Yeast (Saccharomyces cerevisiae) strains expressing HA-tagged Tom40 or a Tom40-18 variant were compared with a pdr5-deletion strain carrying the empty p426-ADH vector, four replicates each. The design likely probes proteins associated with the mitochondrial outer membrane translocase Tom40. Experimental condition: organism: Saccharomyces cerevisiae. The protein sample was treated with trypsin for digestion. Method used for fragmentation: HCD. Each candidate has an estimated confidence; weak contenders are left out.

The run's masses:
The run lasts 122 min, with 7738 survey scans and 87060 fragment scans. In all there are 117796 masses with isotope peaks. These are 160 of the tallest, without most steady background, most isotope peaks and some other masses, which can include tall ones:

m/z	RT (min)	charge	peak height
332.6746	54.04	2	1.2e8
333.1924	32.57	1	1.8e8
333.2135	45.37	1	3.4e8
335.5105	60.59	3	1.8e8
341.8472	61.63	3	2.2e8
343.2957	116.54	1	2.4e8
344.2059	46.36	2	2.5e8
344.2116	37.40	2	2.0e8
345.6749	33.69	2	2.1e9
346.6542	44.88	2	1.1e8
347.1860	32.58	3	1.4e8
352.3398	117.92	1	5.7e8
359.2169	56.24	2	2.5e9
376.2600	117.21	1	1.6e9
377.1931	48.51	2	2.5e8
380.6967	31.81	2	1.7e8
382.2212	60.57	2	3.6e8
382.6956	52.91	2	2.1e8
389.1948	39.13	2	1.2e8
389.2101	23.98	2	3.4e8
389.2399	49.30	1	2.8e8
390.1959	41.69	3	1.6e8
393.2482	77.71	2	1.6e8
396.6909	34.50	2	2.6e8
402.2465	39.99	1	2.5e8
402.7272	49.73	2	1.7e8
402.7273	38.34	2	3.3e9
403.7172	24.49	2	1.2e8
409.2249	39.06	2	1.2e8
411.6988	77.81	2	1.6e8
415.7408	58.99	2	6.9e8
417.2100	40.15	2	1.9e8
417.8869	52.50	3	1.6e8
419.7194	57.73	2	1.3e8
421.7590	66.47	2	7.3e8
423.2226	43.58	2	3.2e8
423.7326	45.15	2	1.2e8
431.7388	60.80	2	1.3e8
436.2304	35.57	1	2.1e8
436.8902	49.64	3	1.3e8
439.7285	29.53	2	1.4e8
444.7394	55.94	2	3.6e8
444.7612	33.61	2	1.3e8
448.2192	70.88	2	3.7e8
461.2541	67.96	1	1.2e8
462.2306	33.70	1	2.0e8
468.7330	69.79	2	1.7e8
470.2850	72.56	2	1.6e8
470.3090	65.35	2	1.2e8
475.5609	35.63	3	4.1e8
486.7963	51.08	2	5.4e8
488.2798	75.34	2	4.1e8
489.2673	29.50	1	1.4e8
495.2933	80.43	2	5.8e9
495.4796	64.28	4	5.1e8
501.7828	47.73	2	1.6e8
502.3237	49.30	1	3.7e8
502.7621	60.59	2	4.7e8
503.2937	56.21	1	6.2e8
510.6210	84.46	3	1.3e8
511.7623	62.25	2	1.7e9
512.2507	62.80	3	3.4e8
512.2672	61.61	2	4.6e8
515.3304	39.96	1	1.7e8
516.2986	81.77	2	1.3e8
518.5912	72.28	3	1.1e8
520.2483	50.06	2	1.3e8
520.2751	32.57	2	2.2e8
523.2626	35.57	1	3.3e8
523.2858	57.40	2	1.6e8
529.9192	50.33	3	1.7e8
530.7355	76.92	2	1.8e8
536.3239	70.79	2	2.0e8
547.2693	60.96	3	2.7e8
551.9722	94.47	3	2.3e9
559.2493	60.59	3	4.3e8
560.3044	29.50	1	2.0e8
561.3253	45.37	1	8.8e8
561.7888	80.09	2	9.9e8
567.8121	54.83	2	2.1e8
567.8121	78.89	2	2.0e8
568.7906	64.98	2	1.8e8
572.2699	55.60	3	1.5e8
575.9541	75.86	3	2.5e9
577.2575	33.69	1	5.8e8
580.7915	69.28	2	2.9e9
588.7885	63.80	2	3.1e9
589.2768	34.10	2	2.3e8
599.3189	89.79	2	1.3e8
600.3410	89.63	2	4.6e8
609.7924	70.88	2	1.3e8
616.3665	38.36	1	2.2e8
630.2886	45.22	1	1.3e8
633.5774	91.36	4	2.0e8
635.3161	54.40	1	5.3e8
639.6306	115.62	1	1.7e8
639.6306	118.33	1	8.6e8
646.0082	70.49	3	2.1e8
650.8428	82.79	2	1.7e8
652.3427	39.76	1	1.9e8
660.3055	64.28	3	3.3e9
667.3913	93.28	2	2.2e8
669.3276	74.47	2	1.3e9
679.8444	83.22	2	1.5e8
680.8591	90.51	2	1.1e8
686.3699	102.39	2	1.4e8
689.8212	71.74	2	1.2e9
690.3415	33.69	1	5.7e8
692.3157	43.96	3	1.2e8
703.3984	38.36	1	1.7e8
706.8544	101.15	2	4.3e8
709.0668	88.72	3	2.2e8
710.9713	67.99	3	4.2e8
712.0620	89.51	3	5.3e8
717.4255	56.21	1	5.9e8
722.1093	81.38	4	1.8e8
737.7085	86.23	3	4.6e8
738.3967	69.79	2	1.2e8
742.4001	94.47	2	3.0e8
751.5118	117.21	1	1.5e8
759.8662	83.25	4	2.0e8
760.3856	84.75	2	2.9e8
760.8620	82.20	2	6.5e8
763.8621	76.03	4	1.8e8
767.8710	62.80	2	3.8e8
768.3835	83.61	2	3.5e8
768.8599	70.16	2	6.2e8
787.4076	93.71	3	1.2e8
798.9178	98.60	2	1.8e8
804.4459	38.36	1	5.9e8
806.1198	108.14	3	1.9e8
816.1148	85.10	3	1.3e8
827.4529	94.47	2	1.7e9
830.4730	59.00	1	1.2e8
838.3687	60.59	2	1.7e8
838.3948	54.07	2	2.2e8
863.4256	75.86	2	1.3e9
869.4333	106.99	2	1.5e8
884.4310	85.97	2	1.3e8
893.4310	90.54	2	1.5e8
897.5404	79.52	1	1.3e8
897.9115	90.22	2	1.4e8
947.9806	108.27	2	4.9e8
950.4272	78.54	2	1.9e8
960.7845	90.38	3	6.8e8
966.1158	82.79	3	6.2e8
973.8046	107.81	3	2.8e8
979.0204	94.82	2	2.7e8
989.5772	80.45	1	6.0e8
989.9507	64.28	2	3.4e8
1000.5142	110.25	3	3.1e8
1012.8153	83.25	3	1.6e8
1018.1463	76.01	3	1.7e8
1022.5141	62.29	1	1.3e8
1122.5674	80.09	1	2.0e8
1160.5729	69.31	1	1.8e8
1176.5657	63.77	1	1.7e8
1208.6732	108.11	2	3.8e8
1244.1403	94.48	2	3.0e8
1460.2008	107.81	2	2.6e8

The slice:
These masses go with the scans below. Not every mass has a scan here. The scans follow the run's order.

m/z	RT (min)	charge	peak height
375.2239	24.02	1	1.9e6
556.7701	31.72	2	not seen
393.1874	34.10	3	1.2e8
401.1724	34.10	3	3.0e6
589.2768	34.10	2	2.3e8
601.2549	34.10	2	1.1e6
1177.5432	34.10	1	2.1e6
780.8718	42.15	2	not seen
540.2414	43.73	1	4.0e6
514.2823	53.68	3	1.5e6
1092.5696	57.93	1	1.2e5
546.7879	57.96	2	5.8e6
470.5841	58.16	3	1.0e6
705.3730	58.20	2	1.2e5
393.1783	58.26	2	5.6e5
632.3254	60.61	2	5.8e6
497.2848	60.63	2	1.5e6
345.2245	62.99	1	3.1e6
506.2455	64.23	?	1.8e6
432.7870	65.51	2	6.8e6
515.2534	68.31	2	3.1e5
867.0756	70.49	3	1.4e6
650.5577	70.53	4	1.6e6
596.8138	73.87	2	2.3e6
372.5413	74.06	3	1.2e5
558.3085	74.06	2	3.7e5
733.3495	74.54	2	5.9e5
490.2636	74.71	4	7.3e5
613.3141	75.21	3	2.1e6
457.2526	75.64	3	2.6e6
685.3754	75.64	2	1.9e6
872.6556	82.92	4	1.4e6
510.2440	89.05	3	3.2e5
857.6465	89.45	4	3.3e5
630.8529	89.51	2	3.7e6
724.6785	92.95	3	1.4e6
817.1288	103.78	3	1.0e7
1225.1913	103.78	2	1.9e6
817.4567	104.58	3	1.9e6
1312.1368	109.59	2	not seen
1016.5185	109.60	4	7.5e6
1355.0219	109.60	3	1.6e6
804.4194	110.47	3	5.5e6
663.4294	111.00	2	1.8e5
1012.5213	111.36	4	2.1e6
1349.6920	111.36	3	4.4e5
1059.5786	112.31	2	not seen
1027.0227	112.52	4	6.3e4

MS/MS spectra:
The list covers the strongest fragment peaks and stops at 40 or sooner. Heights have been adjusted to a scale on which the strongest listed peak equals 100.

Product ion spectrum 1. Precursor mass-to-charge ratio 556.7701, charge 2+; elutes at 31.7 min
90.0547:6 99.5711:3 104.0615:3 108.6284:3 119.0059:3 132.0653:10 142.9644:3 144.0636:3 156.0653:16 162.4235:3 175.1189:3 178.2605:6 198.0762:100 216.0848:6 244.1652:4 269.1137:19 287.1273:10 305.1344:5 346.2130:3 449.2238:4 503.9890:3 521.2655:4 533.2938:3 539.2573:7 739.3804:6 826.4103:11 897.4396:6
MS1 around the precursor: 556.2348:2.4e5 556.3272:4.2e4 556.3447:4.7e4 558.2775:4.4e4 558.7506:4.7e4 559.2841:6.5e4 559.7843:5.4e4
Peak labels: 175.1189 = y1, 739.3804 = y6, 826.4103 = y7, 897.4396 = y8, 449.2238 = y8²⁺
Top candidate: TNASYEGSKR
Certainty: highly likely

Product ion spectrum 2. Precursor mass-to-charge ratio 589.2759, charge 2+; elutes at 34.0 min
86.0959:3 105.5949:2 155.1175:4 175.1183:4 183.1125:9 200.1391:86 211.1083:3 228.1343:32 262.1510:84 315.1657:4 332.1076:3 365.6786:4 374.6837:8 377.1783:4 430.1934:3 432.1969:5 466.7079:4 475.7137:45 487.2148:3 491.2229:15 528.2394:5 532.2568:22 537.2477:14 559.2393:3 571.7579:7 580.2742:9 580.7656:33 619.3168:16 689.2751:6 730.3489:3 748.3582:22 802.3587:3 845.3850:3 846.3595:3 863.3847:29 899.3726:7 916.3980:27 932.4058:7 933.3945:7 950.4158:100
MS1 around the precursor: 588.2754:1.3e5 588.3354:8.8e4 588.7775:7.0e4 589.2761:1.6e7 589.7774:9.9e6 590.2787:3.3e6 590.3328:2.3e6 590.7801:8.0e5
Peak labels: 175.1183 = y1, 262.1510 = y2, 377.1783 = y3, 491.2229 = y4, 619.3168 = y5, 748.3582 = y6, 374.6837 = y6²⁺, 863.3847 = y7, 432.1969 = y7²⁺, 950.4158 = y8, 475.7137 = y8²⁺, 532.2568 = y9²⁺, 228.1343 = b2, 315.1657 = b3, 430.1934 = b4, 559.2393 = b5, 916.3980 = b8, 730.3489 = y6-H2O, 365.6786 = y6-H2O²⁺, 845.3850 = y7-H2O, 846.3595 = y7-NH3, 932.4058 = y8-H2O, 933.3945 = y8-NH3, 466.7079 = y8-H2O²⁺, 211.1083 = b2-NH3, 899.3726 = b8-NH3, 200.1391 = a2, 580.2742 = precursor-H2O²⁺, 580.7656 = precursor-NH3²⁺, 332.1076 = SDE internal, 487.2148 = DEKN internal, 86.0959 = immonium L/I
Top candidate: NLSDEKNDSR
Certainty: almost certain

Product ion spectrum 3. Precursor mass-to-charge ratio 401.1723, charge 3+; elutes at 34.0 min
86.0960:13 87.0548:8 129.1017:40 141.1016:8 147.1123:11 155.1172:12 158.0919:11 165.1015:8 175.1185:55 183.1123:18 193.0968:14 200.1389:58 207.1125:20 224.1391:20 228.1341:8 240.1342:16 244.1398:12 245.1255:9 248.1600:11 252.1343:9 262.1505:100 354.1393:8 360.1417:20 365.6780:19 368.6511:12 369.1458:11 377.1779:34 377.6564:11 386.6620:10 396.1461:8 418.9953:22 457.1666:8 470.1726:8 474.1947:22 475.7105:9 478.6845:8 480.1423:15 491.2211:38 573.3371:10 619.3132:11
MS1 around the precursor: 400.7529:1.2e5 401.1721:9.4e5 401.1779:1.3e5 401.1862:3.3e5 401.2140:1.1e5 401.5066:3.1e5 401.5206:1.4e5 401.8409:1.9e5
Compared with scan 2, the neutral mass is about 23.96 Da heavier. The peaks in common include scan 2's b2, y1, y2, y3, y4 and y5.
Peak labels: 175.1185 = y1, 262.1505 = y2, 377.1779 = y3, 491.2211 = y4, 619.3132 = y5, 228.1341 = b2, 158.0919 = y1-NH3, 244.1398 = y2-H2O, 245.1255 = y2-NH3, 474.1947 = y4-NH3, 365.6780 = y6-H2O²⁺, 478.6845 = y8-H2O²⁺, 87.0548 = a1, 200.1389 = a2, 86.0960 = immonium L/I
Top candidate: NLSDEKNDSR, carrying an aluminium ion in place of three protons (+23.958 Da) at an undetermined site
Certainty: highly likely

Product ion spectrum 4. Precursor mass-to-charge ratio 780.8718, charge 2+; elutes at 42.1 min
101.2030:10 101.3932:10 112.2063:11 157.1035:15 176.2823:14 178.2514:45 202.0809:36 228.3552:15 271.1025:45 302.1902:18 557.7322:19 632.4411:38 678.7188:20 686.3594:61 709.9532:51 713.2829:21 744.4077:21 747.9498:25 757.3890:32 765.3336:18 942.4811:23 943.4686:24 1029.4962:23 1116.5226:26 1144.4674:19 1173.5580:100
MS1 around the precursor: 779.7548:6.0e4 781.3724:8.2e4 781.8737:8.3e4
Peak labels: 686.3594 = y6, 757.3890 = y7, 942.4811 = y9, 1029.4962 = y10, 1116.5226 = y11, 1173.5580 = y12, 202.0809 = b2, 271.1025 = b3-H2O
Top candidate: NSSVGSSANAGPTQQR
Certainty: highly likely

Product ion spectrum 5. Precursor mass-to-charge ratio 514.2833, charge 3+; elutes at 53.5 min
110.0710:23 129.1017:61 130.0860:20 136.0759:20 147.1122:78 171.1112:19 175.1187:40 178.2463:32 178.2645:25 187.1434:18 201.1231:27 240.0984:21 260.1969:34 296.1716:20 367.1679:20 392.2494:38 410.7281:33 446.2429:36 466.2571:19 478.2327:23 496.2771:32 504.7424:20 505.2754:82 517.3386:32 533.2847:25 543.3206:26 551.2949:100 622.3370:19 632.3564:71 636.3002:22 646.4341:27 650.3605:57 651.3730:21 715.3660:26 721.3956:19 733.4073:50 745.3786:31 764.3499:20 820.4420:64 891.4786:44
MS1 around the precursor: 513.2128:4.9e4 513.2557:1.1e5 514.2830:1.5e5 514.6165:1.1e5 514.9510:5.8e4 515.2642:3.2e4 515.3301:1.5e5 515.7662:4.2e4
Peak labels: 147.1122 = y1, 260.1969 = y2, 517.3386 = y4, 632.3564 = y5, 733.4073 = y6, 820.4420 = y7, 410.7281 = y7²⁺, 891.4786 = y8, 446.2429 = y8²⁺, 367.1679 = b4, 551.2949 = b6, 650.3605 = b7, 721.3956 = b8, 129.1017 = y1-H2O, 130.0860 = y1-NH3, 533.2847 = b6-H2O, 171.1112 = AV internal, 110.0710 = immonium H
Top candidate: GAHTIAVASTDEKLK
Certainty: almost certain

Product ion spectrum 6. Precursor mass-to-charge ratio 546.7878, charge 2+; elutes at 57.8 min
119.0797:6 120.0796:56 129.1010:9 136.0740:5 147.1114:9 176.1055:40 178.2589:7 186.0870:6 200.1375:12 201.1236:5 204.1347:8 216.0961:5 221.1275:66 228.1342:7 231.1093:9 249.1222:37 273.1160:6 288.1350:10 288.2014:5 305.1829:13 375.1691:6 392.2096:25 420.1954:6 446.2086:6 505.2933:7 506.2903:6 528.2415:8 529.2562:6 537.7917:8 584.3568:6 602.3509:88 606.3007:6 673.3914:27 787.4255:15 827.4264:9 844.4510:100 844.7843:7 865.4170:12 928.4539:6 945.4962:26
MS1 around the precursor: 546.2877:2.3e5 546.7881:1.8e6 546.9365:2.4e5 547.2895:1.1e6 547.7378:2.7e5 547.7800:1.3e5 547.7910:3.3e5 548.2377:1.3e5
Peak labels: 147.1114 = y1, 204.1347 = y2, 305.1829 = y3, 392.2096 = y4, 505.2933 = y5, 602.3509 = y6, 673.3914 = y7, 787.4255 = y8, 844.4510 = y9, 945.4962 = y10, 249.1222 = b2, 420.1954 = b4, 129.1010 = y1-H2O, 827.4264 = y9-NH3, 231.1093 = b2-H2O, 288.1350 = b3-H2O, 928.4539 = b10-H2O, 221.1275 = a2, 537.7917 = precursor-H2O²⁺, 186.0870 = NA internal, 201.1236 = LS internal, 273.1160 = TGN internal, 120.0796 = immonium F
Top candidate: FTGNAPLSTGK
Certainty: almost certain

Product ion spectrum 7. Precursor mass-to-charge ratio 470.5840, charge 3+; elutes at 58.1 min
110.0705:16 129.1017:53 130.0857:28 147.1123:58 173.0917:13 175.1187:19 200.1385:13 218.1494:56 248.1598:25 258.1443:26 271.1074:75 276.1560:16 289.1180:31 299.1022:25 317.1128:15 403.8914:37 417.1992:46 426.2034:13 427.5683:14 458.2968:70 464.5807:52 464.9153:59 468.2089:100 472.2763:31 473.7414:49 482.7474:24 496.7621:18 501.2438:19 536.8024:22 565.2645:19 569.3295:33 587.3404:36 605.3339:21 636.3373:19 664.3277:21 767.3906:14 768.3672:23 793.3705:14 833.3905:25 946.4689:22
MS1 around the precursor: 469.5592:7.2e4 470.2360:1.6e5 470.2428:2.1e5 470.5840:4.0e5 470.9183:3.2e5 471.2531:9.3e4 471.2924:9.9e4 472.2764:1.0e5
Peak labels: 147.1123 = y1, 218.1494 = y2, 536.8024 = y9²⁺, 605.3339 = y10²⁺, 403.8914 = y10³⁺, 427.5683 = y11³⁺, 426.2034 = b7²⁺, 482.7474 = b8²⁺, 129.1017 = y1-H2O, 130.0857 = y1-NH3, 200.1385 = y2-H2O, 833.3905 = b7-H2O, 417.1992 = b7-H2O²⁺, 946.4689 = b8-H2O, 473.7414 = b8-H2O²⁺, 173.0917 = a2, 464.5807 = precursor-H2O³⁺, 110.0705 = immonium H, 464.9153 = precursor-H2O³⁺ isotope
Top candidate: EAHDRIELVEAK
Certainty: almost certain

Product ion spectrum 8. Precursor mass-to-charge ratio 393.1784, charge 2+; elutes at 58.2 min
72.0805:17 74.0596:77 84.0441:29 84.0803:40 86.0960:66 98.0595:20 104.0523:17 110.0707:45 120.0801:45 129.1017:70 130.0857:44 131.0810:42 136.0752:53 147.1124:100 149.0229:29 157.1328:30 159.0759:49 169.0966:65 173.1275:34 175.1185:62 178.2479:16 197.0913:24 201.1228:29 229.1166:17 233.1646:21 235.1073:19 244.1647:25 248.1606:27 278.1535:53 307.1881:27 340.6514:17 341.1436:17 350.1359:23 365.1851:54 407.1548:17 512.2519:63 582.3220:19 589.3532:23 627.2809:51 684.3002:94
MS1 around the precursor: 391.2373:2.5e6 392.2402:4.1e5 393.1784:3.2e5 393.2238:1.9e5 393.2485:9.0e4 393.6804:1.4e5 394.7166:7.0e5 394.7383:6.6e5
Peak labels: 147.1124 = y1, 278.1535 = y2, 365.1851 = y3, 512.2519 = y4, 627.2809 = y5, 684.3002 = y6, 159.0759 = b2, 129.1017 = y1-H2O, 130.0857 = y1-NH3, 74.0596 = a1, 131.0810 = a2, 235.1073 = FS internal, 350.1359 = DFS internal, 407.1548 = GDFS internal, 84.0803 = immonium K-NH3, 104.0523 = immonium M, 120.0801 = immonium F
Top candidate: TGDFSMK
Certainty: almost certain

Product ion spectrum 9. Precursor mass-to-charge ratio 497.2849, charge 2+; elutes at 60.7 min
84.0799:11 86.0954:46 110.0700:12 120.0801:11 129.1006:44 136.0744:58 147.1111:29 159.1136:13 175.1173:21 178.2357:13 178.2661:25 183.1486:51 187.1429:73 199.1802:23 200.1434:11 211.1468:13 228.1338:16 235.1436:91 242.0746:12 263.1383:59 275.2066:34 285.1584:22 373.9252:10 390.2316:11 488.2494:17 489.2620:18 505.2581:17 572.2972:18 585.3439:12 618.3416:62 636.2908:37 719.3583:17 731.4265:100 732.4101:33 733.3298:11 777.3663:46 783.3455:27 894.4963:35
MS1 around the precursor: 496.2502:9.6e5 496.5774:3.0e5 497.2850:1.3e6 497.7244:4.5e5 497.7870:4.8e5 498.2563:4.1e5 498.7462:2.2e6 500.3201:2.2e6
Peak labels: 147.1111 = y1, 275.2066 = y2, 390.2316 = y3, 505.2581 = y4, 618.3416 = y5, 731.4265 = y6, 894.4963 = y7, 263.1383 = b2, 719.3583 = b6, 129.1006 = y1-H2O, 235.1436 = a2, 84.0799 = immonium K-NH3, 86.0954 = immonium L/I, 136.0744 = immonium Y
Top candidate: VYILDDKK
Certainty: almost certain

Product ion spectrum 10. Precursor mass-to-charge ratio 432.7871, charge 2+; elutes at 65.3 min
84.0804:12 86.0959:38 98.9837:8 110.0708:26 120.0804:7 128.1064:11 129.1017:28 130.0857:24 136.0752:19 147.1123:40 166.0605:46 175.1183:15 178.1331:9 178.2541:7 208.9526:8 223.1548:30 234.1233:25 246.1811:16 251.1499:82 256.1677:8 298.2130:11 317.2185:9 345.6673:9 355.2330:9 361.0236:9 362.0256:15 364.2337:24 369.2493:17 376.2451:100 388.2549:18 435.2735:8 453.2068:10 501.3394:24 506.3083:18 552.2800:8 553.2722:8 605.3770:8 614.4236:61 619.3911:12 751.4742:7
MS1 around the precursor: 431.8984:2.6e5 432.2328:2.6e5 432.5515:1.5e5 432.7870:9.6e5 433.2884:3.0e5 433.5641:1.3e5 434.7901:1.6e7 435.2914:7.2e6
Peak labels: 147.1123 = y1, 246.1811 = y2, 317.2185 = y3, 388.2549 = y4, 501.3394 = y5, 614.4236 = y6, 751.4742 = y7, 376.2451 = y7²⁺, 251.1499 = b2, 364.2337 = b3, 619.3911 = b6, 129.1017 = y1-H2O, 130.0857 = y1-NH3, 223.1548 = a2, 256.1677 = IAA internal, 298.2130 = LIA internal, 355.2330 = IAAV internal, 369.2493 = LIAA internal, 435.2735 = HLIA internal, 84.0804 = immonium K-NH3, 86.0959 = immonium L/I, 110.0708 = immonium H
Top candidate: IHLIAAVK
Certainty: almost certain

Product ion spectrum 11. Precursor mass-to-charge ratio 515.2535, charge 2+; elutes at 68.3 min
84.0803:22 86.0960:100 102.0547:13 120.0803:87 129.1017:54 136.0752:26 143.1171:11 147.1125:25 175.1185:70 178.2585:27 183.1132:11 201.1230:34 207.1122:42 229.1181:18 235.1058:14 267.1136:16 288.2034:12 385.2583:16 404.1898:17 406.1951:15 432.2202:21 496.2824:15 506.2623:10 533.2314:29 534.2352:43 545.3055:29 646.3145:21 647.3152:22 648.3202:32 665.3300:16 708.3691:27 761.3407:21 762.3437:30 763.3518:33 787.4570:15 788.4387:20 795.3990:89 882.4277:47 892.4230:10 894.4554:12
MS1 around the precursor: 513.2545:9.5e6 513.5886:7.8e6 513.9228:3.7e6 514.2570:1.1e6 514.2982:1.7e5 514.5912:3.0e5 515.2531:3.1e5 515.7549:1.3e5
Peak labels: 175.1185 = y1, 432.2202 = y3, 545.3055 = y4, 708.3691 = y5, 795.3990 = y6, 882.4277 = y7, 235.1058 = b2, 207.1122 = a2, 86.0960 = immonium L/I, 102.0547 = immonium E, 120.0803 = immonium F, 136.0752 = immonium Y
Top candidate: FSSYLQER
Certainty: almost certain

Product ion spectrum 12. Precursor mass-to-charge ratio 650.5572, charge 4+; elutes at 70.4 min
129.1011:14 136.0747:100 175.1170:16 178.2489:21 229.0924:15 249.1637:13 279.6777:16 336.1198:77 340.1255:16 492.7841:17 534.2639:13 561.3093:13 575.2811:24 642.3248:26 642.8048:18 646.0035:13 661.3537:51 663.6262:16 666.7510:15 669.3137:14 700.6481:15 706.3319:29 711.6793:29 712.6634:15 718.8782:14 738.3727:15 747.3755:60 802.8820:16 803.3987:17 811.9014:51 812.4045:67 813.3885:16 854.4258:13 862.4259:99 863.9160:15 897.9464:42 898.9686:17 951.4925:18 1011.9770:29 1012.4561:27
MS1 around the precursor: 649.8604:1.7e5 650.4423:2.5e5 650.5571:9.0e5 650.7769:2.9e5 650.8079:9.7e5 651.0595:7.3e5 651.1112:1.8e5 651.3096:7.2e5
Peak labels: 175.1170 = y1, 279.6777 = y4²⁺, 492.7841 = y8²⁺, 561.3093 = y9²⁺, 661.3537 = y11²⁺, 718.8782 = y12²⁺, 747.3755 = y13²⁺, 811.9014 = y14²⁺, 862.4259 = y15²⁺, 575.2811 = y15³⁺, 897.9464 = y16²⁺, 1011.9770 = y18²⁺, 336.1198 = b3, 738.3727 = y13-H2O²⁺, 802.8820 = y14-H2O²⁺, 803.3987 = y14-NH3²⁺, 229.0924 = NN internal, 136.0747 = immonium Y, 812.4045 = y14²⁺ isotope
Top candidate: DGYLQNNATEGDAEHITPDNLRR
Certainty: almost certain

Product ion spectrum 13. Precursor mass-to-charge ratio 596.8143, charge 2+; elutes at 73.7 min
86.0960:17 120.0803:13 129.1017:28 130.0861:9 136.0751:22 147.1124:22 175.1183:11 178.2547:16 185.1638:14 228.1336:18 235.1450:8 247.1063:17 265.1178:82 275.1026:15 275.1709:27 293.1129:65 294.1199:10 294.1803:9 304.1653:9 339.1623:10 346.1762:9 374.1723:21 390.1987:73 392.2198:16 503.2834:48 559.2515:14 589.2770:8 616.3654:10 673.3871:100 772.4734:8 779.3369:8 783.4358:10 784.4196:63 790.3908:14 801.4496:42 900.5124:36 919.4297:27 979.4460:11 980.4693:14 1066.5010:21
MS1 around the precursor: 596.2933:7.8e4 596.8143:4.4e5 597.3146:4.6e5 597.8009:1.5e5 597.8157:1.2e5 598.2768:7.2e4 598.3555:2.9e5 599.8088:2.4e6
Peak labels: 147.1124 = y1, 275.1709 = y3, 801.4496 = y8, 900.5124 = y9, 293.1129 = b2, 129.1017 = y1-H2O, 130.0861 = y1-NH3, 783.4358 = y8-H2O, 784.4196 = y8-NH3, 392.2198 = y8-H2O²⁺, 275.1026 = b2-H2O, 374.1723 = b3-H2O, 265.1178 = a2, 228.1336 = LN internal, 86.0960 = immonium L/I, 136.0751 = immonium Y
Top candidate: EYVEGILNGAK
Certainty: highly likely

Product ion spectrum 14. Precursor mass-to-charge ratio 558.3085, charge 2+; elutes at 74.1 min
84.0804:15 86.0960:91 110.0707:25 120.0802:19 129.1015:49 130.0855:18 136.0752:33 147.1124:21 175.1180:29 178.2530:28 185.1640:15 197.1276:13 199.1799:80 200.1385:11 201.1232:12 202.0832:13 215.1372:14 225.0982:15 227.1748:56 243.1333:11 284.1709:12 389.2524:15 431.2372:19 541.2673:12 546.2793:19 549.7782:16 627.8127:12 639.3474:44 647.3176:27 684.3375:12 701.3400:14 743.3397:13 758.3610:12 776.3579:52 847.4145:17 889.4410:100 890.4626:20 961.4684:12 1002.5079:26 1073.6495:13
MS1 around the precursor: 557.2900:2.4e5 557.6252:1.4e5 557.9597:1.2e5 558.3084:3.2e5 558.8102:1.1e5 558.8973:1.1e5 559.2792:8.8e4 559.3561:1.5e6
Peak labels: 147.1124 = y1, 284.1709 = y2, 431.2372 = y3, 647.3176 = y5, 776.3579 = y6, 889.4410 = y7, 1002.5079 = y8, 227.1748 = b2, 129.1015 = y1-H2O, 130.0855 = y1-NH3, 199.1799 = a2, 215.1372 = LE-CO internal, 243.1333 = LE internal, 84.0804 = immonium K-NH3, 86.0960 = immonium L/I, 110.0707 = immonium H, 120.0802 = immonium F
Top candidate: ILLETDFHK
Certainty: almost certain

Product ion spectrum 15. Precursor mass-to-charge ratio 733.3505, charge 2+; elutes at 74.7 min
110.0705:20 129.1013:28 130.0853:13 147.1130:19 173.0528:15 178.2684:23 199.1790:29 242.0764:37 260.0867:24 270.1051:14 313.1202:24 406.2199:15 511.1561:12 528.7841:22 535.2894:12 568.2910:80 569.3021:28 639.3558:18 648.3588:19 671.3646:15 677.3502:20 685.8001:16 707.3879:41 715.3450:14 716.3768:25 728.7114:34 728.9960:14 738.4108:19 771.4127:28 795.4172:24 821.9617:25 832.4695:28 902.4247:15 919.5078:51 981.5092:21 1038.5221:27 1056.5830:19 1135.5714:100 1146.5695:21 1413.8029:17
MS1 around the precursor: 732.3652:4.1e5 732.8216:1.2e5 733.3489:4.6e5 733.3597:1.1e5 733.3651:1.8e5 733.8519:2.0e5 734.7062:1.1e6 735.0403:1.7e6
Peak labels: 639.3558 = y5, 738.4108 = y6, 981.5092 = y9, 1038.5221 = y10, 1135.5714 = y11, 568.2910 = y11²⁺, 173.0528 = b2, 260.0867 = b3, 535.2894 = y4-NH3, 242.0764 = b3-H2O, 313.1202 = b4-H2O
Top candidate: DGSAPGDAGVSYLTR
Certainty: almost certain

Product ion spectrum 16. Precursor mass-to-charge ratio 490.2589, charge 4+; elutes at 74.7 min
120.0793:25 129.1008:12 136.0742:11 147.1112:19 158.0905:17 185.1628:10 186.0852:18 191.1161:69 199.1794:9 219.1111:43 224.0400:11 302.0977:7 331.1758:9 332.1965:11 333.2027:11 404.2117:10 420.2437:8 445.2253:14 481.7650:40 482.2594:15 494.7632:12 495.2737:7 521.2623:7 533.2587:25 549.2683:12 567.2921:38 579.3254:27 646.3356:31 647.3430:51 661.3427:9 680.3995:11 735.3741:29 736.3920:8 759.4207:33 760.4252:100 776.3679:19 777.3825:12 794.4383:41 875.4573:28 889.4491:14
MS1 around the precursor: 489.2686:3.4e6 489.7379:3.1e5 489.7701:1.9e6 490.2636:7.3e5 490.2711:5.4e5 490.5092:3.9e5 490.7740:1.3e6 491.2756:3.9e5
Peak labels: 661.3427 = y5, 331.1758 = y5²⁺, 776.3679 = y6, 889.4491 = y7, 445.2253 = y7²⁺, 494.7632 = y8²⁺, 158.0905 = y1-NH3, 120.0793 = immonium F, 136.0742 = immonium Y
Top candidate: EKHFSEIVVIDSHVYR
Certainty: highly likely

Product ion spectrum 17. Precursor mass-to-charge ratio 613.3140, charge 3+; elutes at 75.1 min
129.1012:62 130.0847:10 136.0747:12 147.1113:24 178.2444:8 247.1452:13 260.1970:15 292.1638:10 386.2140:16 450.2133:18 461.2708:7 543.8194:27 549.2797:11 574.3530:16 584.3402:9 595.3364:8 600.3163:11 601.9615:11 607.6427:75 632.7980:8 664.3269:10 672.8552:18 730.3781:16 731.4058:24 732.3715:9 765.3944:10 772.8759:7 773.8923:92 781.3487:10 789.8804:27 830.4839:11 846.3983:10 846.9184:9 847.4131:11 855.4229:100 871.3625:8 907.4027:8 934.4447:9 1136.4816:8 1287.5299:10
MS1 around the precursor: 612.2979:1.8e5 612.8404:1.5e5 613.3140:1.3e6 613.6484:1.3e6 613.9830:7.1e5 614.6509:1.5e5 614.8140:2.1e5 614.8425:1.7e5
Peak labels: 147.1113 = y1, 260.1970 = y2, 461.2708 = y4, 574.3530 = y5, 543.8194 = y9²⁺, 672.8552 = y11²⁺, 730.3781 = y12²⁺, 773.8923 = y13²⁺, 855.4229 = y14²⁺, 292.1638 = b2, 632.7980 = b10²⁺, 789.8804 = b13²⁺, 129.1012 = y1-H2O, 130.0847 = y1-NH3, 846.9184 = y14-NH3²⁺, 781.3487 = b13-NH3²⁺, 607.6427 = precursor-NH3³⁺, 136.0747 = immonium Y, 847.4131 = y14-NH3²⁺ isotope
Top candidate: KYSDEELRQDISNLK
Certainty: almost certain

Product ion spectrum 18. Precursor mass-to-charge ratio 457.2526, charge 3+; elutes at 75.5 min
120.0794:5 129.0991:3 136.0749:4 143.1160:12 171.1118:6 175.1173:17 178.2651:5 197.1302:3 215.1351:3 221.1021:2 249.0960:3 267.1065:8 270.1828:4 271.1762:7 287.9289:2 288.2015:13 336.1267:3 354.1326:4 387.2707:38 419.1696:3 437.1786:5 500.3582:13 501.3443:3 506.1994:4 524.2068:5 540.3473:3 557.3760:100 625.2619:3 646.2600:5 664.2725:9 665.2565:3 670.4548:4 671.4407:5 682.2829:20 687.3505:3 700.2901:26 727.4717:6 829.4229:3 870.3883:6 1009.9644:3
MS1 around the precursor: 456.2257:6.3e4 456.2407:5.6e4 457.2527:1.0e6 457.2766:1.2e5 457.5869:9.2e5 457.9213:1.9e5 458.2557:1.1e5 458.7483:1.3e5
Peak labels: 175.1173 = y1, 288.2015 = y2, 387.2707 = y3, 500.3582 = y4, 557.3760 = y5, 670.4548 = y6, 727.4717 = y7, 267.1065 = b2, 354.1326 = b3, 700.2901 = b7, 870.3883 = b9, 271.1762 = y2-NH3, 540.3473 = y5-NH3, 249.0960 = b2-H2O, 336.1267 = b3-H2O, 437.1786 = b4-H2O, 524.2068 = b5-H2O, 625.2619 = b6-H2O, 682.2829 = b7-H2O, 143.1160 = GI-CO internal, 171.1118 = GI internal
Top candidate: EHSTSTGIGLVLR
Certainty: almost certain

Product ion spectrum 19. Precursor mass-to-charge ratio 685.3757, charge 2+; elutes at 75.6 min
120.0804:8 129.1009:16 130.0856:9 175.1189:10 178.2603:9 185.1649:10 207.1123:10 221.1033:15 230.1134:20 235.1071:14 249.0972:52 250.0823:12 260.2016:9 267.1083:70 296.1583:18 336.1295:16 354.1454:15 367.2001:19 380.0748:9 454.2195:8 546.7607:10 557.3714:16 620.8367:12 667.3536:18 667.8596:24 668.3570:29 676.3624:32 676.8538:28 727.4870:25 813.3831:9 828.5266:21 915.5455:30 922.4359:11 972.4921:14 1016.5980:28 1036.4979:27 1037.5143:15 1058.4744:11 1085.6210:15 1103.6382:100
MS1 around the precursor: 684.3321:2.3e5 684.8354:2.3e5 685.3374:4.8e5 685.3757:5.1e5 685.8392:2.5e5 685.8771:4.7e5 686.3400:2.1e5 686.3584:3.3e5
Same neutral mass as scan 18, at another charge and at about the same time. Shared peaks include scan 18's b2, y1, y5 and y7.
Peak labels: 175.1189 = y1, 557.3714 = y5, 727.4870 = y7, 828.5266 = y8, 915.5455 = y9, 1016.5980 = y10, 1103.6382 = y11, 267.1083 = b2, 354.1454 = b3, 813.3831 = b8, 1085.6210 = y11-H2O, 249.0972 = b2-H2O, 336.1295 = b3-H2O, 676.3624 = precursor-H2O²⁺, 676.8538 = precursor-NH3²⁺
Top candidate: EHSTSTGIGLVLR
Certainty: almost certain

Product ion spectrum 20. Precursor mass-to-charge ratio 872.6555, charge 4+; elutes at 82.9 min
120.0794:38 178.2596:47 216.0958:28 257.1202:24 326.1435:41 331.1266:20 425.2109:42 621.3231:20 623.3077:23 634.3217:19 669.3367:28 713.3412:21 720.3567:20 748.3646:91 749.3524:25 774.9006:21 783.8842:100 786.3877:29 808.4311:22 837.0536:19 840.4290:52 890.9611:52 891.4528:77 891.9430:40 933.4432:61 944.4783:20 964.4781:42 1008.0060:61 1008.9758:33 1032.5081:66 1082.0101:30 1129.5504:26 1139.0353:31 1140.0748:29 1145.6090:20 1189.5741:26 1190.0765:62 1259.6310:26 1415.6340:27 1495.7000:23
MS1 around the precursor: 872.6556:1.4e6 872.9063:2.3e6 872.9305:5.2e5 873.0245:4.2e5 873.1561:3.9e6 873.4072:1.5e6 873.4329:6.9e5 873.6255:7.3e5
Peak labels: 621.3231 = y6, 944.4783 = y9, 1129.5504 = y11, 669.3367 = y13²⁺, 1495.7000 = y15, 748.3646 = y15²⁺, 783.8842 = y16²⁺, 840.4290 = y17²⁺, 890.9611 = y18²⁺, 964.4781 = y19²⁺, 1008.0060 = y20²⁺, 1139.0353 = y22²⁺, 1189.5741 = y23²⁺, 1415.6340 = y27²⁺, 257.1202 = b3, 326.1435 = b4-H2O, 425.2109 = b5-H2O, 216.0958 = SQ internal, 331.1266 = SQD internal, 120.0794 = immonium F, 1190.0765 = y23²⁺ isotope
Top candidate: AANSVSQDSSYTDFSFTIAGTAHNAHSVTQSASK
Certainty: highly likely

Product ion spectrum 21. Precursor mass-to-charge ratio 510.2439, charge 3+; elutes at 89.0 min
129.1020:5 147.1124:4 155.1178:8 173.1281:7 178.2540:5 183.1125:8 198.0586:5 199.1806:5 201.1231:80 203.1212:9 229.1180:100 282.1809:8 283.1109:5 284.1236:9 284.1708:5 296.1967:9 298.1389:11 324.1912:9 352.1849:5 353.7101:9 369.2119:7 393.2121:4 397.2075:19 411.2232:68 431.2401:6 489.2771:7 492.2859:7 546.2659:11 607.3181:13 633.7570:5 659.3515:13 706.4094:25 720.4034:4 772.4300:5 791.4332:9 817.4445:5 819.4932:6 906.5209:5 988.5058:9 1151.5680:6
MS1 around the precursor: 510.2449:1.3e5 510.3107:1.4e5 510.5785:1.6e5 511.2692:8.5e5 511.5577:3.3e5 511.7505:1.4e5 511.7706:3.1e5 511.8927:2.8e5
Peak labels: 147.1124 = y1, 284.1708 = y2, 431.2401 = y3, 546.2659 = y4, 659.3515 = y5, 772.4300 = y6, 988.5058 = y8, 1151.5680 = y9, 129.1020 = y1-H2O, 203.1212 = a2
Top candidate: VMM[Oxidation]YSEILDFHK
Certainty: more likely than not
Runners-up: VM[Oxidation]MYSEILDFHK, less likely
Positional isomers that this scan does not fully resolve.

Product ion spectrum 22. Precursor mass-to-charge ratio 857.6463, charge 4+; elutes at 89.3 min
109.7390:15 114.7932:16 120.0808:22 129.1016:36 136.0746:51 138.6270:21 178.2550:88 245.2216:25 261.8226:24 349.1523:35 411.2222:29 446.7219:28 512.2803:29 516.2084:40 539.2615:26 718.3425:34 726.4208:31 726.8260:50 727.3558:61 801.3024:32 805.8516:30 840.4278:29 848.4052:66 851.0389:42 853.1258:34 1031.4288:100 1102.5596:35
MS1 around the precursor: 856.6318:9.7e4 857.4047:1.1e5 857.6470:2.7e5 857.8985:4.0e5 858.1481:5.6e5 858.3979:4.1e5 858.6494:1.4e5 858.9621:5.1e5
Peak labels: nothing assigned
Top candidate: no confident match

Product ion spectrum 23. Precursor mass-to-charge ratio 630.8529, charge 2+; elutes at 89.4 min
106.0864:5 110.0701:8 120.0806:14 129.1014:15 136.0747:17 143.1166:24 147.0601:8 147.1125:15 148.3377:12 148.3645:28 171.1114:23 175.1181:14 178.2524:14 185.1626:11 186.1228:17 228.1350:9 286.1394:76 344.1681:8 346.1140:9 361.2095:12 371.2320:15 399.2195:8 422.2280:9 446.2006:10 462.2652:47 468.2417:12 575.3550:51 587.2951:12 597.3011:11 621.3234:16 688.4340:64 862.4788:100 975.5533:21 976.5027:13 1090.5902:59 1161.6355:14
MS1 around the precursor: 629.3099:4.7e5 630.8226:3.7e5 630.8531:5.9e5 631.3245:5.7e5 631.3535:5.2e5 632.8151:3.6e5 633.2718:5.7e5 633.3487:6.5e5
Peak labels: 175.1181 = y1, 462.2652 = y4, 575.3550 = y5, 688.4340 = y6, 862.4788 = y7, 975.5533 = y8, 1090.5902 = y9, 1161.6355 = y10, 171.1114 = b2, 286.1394 = b3, 399.2195 = b4, 143.1166 = a2
Top candidate: VADLC[+71.0371]LITSVR
Certainty: highly likely

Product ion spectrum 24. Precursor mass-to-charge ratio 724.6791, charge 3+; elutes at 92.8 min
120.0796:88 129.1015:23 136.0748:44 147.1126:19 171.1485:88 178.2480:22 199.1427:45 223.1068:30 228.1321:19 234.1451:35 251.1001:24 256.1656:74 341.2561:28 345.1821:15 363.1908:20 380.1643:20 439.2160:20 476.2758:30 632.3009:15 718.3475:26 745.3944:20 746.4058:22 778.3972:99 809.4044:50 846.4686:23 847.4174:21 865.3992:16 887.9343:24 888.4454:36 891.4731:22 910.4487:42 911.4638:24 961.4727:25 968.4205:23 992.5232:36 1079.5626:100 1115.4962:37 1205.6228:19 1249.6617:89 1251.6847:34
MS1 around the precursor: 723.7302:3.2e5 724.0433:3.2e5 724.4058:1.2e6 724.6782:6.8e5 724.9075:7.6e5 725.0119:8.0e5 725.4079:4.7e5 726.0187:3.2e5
Peak labels: 147.1126 = y1, 234.1451 = y2, 363.1908 = y3, 476.2758 = y4, 809.4044 = y7, 910.4487 = y8, 887.9343 = y15²⁺, 961.4727 = y16²⁺, 251.1001 = b2, 968.4205 = b8, 1115.4962 = b9, 129.1015 = y1-H2O, 345.1821 = y3-H2O, 380.1643 = b3-H2O, 223.1068 = a2, 120.0796 = immonium F, 136.0748 = immonium Y
Top candidate: YSFPTKDEFFTSM[Oxidation]VLESK
Certainty: almost certain

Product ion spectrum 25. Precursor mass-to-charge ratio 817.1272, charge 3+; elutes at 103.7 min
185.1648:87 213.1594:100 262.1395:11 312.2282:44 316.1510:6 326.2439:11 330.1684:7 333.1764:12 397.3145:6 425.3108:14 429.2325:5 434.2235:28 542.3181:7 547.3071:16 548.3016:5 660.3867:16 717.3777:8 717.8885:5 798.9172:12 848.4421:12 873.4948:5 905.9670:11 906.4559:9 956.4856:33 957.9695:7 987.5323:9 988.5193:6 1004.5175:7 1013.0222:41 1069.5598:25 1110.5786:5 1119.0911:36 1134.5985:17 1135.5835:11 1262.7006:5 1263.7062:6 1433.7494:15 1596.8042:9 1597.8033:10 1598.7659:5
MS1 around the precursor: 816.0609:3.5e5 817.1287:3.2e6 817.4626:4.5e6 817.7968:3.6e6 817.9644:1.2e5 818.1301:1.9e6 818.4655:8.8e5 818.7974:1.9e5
Peak labels: 262.1395 = y2, 333.1764 = y3, 434.2235 = y4, 547.3071 = y5, 660.3867 = y6, 873.4948 = y8, 987.5323 = y9, 1134.5985 = y10, 1262.7006 = y11, 1433.7494 = y13, 717.3777 = y13²⁺, 1596.8042 = y14, 798.9172 = y14²⁺, 848.4421 = y15²⁺, 905.9670 = y16²⁺, 956.4856 = y17²⁺, 1013.0222 = y18²⁺, 1069.5598 = y19²⁺, 1119.0911 = y20²⁺, 213.1594 = b2, 312.2282 = b3, 425.3108 = b4, 316.1510 = y3-NH3, 1004.5175 = y18-NH3²⁺, 1110.5786 = y20-NH3²⁺, 185.1648 = a2, 397.3145 = a4, 429.2325 = LTDV internal, 1263.7062 = y11 isotope, 1597.8033 = y14 isotope
Top candidate: VIVILTDVYGNKFNNVLLTADK
Certainty: almost certain

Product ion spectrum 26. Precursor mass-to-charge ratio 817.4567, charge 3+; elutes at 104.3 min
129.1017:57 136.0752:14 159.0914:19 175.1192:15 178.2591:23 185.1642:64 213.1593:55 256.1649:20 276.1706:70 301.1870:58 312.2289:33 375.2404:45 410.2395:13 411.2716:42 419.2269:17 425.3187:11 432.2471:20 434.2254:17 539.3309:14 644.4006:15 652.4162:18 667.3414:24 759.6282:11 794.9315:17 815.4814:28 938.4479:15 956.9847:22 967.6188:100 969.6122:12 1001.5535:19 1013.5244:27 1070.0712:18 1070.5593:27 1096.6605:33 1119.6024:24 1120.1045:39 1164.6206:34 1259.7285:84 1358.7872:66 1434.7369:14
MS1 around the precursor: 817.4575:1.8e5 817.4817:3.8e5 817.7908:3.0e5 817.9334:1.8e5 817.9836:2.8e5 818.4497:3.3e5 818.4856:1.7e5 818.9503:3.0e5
Peak labels: 434.2254 = y4, 1434.7369 = y13, 956.9847 = y17²⁺, 1013.5244 = y18²⁺, 1070.0712 = y19²⁺, 1119.6024 = y20²⁺, 213.1593 = b2, 312.2289 = b3, 425.3187 = b4, 129.1017 = y1-H2O, 185.1642 = a2, 136.0752 = immonium Y, 1120.1045 = y20²⁺ isotope
Top candidate: VIVILTDVYGNKFNN[Deamidated]VLLTADK
Certainty: less likely
Runners-up: VIVILTDVYGN[Deamidated]KFNNVLLTADK, less likely; VIVILTDVYGNKFN[Deamidated]NVLLTADK, less likely
Positional isomers that this scan does not fully resolve.

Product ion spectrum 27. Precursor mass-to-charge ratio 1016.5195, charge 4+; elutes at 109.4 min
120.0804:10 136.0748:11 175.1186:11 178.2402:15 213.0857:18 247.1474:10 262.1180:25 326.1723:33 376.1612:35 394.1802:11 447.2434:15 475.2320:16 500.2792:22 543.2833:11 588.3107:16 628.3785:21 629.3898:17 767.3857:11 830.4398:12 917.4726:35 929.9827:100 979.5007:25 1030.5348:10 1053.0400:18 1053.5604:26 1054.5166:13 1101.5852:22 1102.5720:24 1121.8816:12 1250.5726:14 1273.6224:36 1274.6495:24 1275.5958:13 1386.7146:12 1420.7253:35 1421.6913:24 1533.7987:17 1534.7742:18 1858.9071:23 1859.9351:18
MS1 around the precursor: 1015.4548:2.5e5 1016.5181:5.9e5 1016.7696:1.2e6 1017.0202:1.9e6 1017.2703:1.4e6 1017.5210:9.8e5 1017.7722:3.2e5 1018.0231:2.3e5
Peak labels: 175.1186 = y1, 500.2792 = y4, 628.3785 = y5, 830.4398 = y7, 917.4726 = y8, 1030.5348 = y9, 1101.5852 = y10, 1273.6224 = y12, 1420.7253 = y13, 1533.7987 = y14, 767.3857 = y14²⁺, 929.9827 = y17²⁺, 979.5007 = y18²⁺, 1053.0400 = y19²⁺, 1102.5720 = y20²⁺, 262.1180 = b2, 376.1612 = b3, 475.2320 = b4, 588.3107 = b5, 1859.9351 = b17, 1386.7146 = b25-H2O²⁺, 213.0857 = PD internal, 326.1723 = PDI internal, 394.1802 = M[Oxidation]VF internal, 120.0804 = immonium F, 136.0748 = immonium Y
Top candidate: FNNVLLTADKFASAGYM[Oxidation]VFVPDILFGDAISSDKPIDR
Certainty: almost certain

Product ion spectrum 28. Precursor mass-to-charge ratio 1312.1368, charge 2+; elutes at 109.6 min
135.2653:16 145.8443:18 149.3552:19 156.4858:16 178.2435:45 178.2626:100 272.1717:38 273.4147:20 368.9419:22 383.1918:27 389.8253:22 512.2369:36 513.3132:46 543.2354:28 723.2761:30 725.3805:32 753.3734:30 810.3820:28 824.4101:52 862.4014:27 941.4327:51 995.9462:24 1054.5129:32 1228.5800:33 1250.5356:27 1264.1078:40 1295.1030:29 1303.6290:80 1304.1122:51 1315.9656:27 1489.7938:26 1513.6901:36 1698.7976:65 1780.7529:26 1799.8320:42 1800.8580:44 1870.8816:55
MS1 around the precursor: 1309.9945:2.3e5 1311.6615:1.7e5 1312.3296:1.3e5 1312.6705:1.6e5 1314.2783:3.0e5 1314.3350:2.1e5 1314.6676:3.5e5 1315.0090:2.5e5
Peak labels: 272.1717 = y2, 810.3820 = y6, 941.4327 = y7, 1054.5129 = y8, 1228.5800 = y9, 1698.7976 = y15, 1799.8320 = y16, 1870.8816 = y17, 383.1918 = b4, 512.2369 = b5, 753.3734 = b7, 824.4101 = b8, 725.3805 = a7, 1303.6290 = precursor-NH3²⁺, 543.2354 = PSTEQ internal
Top candidate: PPSTEQLATGGASVVC[+71.0371]LMNNFYPR
Certainty: highly likely

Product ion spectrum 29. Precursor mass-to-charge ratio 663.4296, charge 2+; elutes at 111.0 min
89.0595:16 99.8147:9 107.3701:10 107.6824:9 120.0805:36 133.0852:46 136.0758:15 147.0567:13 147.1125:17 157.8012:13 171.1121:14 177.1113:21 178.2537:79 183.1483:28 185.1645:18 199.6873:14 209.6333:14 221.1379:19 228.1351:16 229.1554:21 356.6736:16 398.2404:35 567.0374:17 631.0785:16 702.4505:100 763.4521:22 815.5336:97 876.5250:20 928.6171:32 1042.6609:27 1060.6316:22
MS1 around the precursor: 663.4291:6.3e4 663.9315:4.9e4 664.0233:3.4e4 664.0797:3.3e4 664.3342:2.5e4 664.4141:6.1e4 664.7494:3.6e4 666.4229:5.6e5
Peak labels: 702.4505 = y6, 815.5336 = y7, 928.6171 = y8, 1042.6609 = y9, 171.1121 = b2, 398.2404 = b4
Top candidate: IGLNLITILISR
Certainty: highly likely

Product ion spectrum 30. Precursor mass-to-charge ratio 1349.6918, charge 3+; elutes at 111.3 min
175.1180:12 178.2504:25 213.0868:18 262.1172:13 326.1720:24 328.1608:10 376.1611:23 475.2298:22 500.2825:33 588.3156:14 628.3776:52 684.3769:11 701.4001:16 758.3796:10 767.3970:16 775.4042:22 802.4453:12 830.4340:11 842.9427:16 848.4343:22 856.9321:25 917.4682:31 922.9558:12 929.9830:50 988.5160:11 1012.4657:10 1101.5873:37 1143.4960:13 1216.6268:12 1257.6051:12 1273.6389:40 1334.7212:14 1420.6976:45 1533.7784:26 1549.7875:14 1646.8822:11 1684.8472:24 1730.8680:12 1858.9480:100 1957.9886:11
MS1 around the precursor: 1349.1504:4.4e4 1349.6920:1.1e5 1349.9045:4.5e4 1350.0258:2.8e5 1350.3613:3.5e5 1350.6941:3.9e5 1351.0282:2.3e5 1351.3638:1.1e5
Against scan 27, this peptide measures about 16.00 Da lighter. The peaks in common include that scan's y7, y8, y10, y12, y13, y14, y14²⁺ and y17²⁺.
Peak labels: 175.1180 = y1, 500.2825 = y4, 628.3776 = y5, 830.4340 = y7, 917.4682 = y8, 1101.5873 = y10, 1216.6268 = y11, 1273.6389 = y12, 1420.6976 = y13, 1533.7784 = y14, 767.3970 = y14²⁺, 1646.8822 = y15, 1858.9480 = y17, 929.9830 = y17²⁺, 1957.9886 = y18, 262.1172 = b2, 376.1611 = b3, 475.2298 = b4, 588.3156 = b5, 701.4001 = b6, 802.4453 = b7, 988.5160 = b9, 1334.7212 = b12, 1549.7875 = b15, 775.4042 = b15²⁺, 856.9321 = b16²⁺, 758.3796 = y14-H2O²⁺, 684.3769 = b6-NH3, 848.4343 = b16-NH3²⁺, 213.0868 = PD internal, 326.1720 = PDI internal, 328.1608 = NNV internal
Top candidate: FNNVLLTADKFASAGYMVFVPDILFGDAISSDKPIDR
Certainty: almost certain

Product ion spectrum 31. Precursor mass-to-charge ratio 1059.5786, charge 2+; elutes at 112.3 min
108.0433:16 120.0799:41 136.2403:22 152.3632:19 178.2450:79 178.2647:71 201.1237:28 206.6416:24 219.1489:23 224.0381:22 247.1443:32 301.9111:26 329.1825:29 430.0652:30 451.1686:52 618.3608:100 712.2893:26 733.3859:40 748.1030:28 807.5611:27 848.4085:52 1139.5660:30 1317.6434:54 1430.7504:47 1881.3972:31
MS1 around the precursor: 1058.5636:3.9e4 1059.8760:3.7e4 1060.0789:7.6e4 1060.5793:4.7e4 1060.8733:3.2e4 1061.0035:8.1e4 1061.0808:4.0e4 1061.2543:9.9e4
Peak labels: 618.3608 = y5, 733.3859 = y6, 848.4085 = y7, 1430.7504 = y12, 247.1443 = b2, 219.1489 = a2, 201.1237 = SL internal, 329.1825 = SLQ internal, 120.0799 = immonium F
Top candidate: FVSLQLIQDLLDDPVFQK
Certainty: highly likely

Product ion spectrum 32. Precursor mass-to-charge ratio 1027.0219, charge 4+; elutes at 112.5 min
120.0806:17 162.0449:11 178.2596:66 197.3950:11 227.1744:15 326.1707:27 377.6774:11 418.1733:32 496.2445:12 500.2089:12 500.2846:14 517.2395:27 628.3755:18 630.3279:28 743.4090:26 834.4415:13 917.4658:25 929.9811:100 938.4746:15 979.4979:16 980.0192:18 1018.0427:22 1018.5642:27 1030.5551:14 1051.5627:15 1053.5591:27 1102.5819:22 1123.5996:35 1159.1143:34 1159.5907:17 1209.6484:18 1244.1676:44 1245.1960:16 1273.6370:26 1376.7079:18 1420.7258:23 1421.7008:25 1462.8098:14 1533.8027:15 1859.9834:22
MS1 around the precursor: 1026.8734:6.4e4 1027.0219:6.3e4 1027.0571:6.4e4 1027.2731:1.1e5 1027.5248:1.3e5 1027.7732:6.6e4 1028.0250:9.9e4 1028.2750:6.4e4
Peak labels: 500.2846 = y4, 628.3755 = y5, 917.4658 = y8, 1030.5551 = y9, 1273.6370 = y12, 1420.7258 = y13, 1533.8027 = y14, 929.9811 = y17²⁺, 979.4979 = y18²⁺, 1102.5819 = y20²⁺, 418.1733 = b3, 517.2395 = b4, 630.3279 = b5, 743.4090 = b6, 1376.7079 = b12, 500.2089 = b4-NH3, 227.1744 = LL internal, 326.1707 = PDI internal, 120.0806 = immonium F
Top candidate: [Acetyl]-FNNVLLTADKFASAGYM[Oxidation]VFVPDILFGDAISSDKPIDR
Certainty: less likely

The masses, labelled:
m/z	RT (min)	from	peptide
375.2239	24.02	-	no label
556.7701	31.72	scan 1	TNASYEGSKR
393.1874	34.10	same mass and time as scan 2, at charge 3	NLSDEKNDSR
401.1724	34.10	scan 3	NLSDEKNDSR and an aluminium ion in place of three protons (+23.958 Da), position not fixed by the fragments
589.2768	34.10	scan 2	NLSDEKNDSR
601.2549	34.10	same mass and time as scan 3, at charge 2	NLSDEKNDSR + an aluminium ion in place of three protons (+23.958 Da) (site open)
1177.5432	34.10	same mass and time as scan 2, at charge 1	NLSDEKNDSR
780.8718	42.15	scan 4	NSSVGSSANAGPTQQR
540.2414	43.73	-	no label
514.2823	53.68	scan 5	GAHTIAVASTDEKLK
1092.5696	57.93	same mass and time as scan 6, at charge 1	FTGNAPLSTGK
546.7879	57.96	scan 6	FTGNAPLSTGK
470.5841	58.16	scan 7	EAHDRIELVEAK
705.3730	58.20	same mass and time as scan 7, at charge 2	EAHDRIELVEAK
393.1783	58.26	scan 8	TGDFSMK
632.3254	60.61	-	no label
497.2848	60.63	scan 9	VYILDDKK
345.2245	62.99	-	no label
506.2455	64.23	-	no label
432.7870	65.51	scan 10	IHLIAAVK
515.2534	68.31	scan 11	FSSYLQER
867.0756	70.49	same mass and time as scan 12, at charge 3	DGYLQNNATEGDAEHITPDNLRR
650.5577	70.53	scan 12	DGYLQNNATEGDAEHITPDNLRR
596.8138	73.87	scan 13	EYVEGILNGAK
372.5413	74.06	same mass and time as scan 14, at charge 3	ILLETDFHK
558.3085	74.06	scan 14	ILLETDFHK
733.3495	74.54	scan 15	DGSAPGDAGVSYLTR
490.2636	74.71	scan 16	EKHFSEIVVIDSHVYR
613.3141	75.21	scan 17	KYSDEELRQDISNLK
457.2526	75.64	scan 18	EHSTSTGIGLVLR
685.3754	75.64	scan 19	EHSTSTGIGLVLR
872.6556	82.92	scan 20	AANSVSQDSSYTDFSFTIAGTAHNAHSVTQSASK
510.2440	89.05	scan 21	VMM[Oxidation]YSEILDFHK (site uncertain)
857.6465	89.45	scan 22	no label
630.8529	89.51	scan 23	VADLC[+71.0371]LITSVR
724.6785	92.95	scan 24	YSFPTKDEFFTSM[Oxidation]VLESK
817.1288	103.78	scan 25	VIVILTDVYGNKFNNVLLTADK
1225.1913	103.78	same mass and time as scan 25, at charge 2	VIVILTDVYGNKFNNVLLTADK
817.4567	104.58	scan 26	VIVILTDVYGNKFNN[Deamidated]VLLTADK (site uncertain)
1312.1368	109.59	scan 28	PPSTEQLATGGASVVC[+71.0371]LMNNFYPR
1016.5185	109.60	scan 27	FNNVLLTADKFASAGYM[Oxidation]VFVPDILFGDAISSDKPIDR
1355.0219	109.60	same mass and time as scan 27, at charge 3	FNNVLLTADKFASAGYM[Oxidation]VFVPDILFGDAISSDKPIDR
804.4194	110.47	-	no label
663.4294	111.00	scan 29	IGLNLITILISR
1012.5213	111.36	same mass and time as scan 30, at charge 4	FNNVLLTADKFASAGYMVFVPDILFGDAISSDKPIDR
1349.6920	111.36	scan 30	FNNVLLTADKFASAGYMVFVPDILFGDAISSDKPIDR
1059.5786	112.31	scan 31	FVSLQLIQDLLDDPVFQK
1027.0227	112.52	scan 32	[Acetyl]-FNNVLLTADKFASAGYM[Oxidation]VFVPDILFGDAISSDKPIDR (only a guess)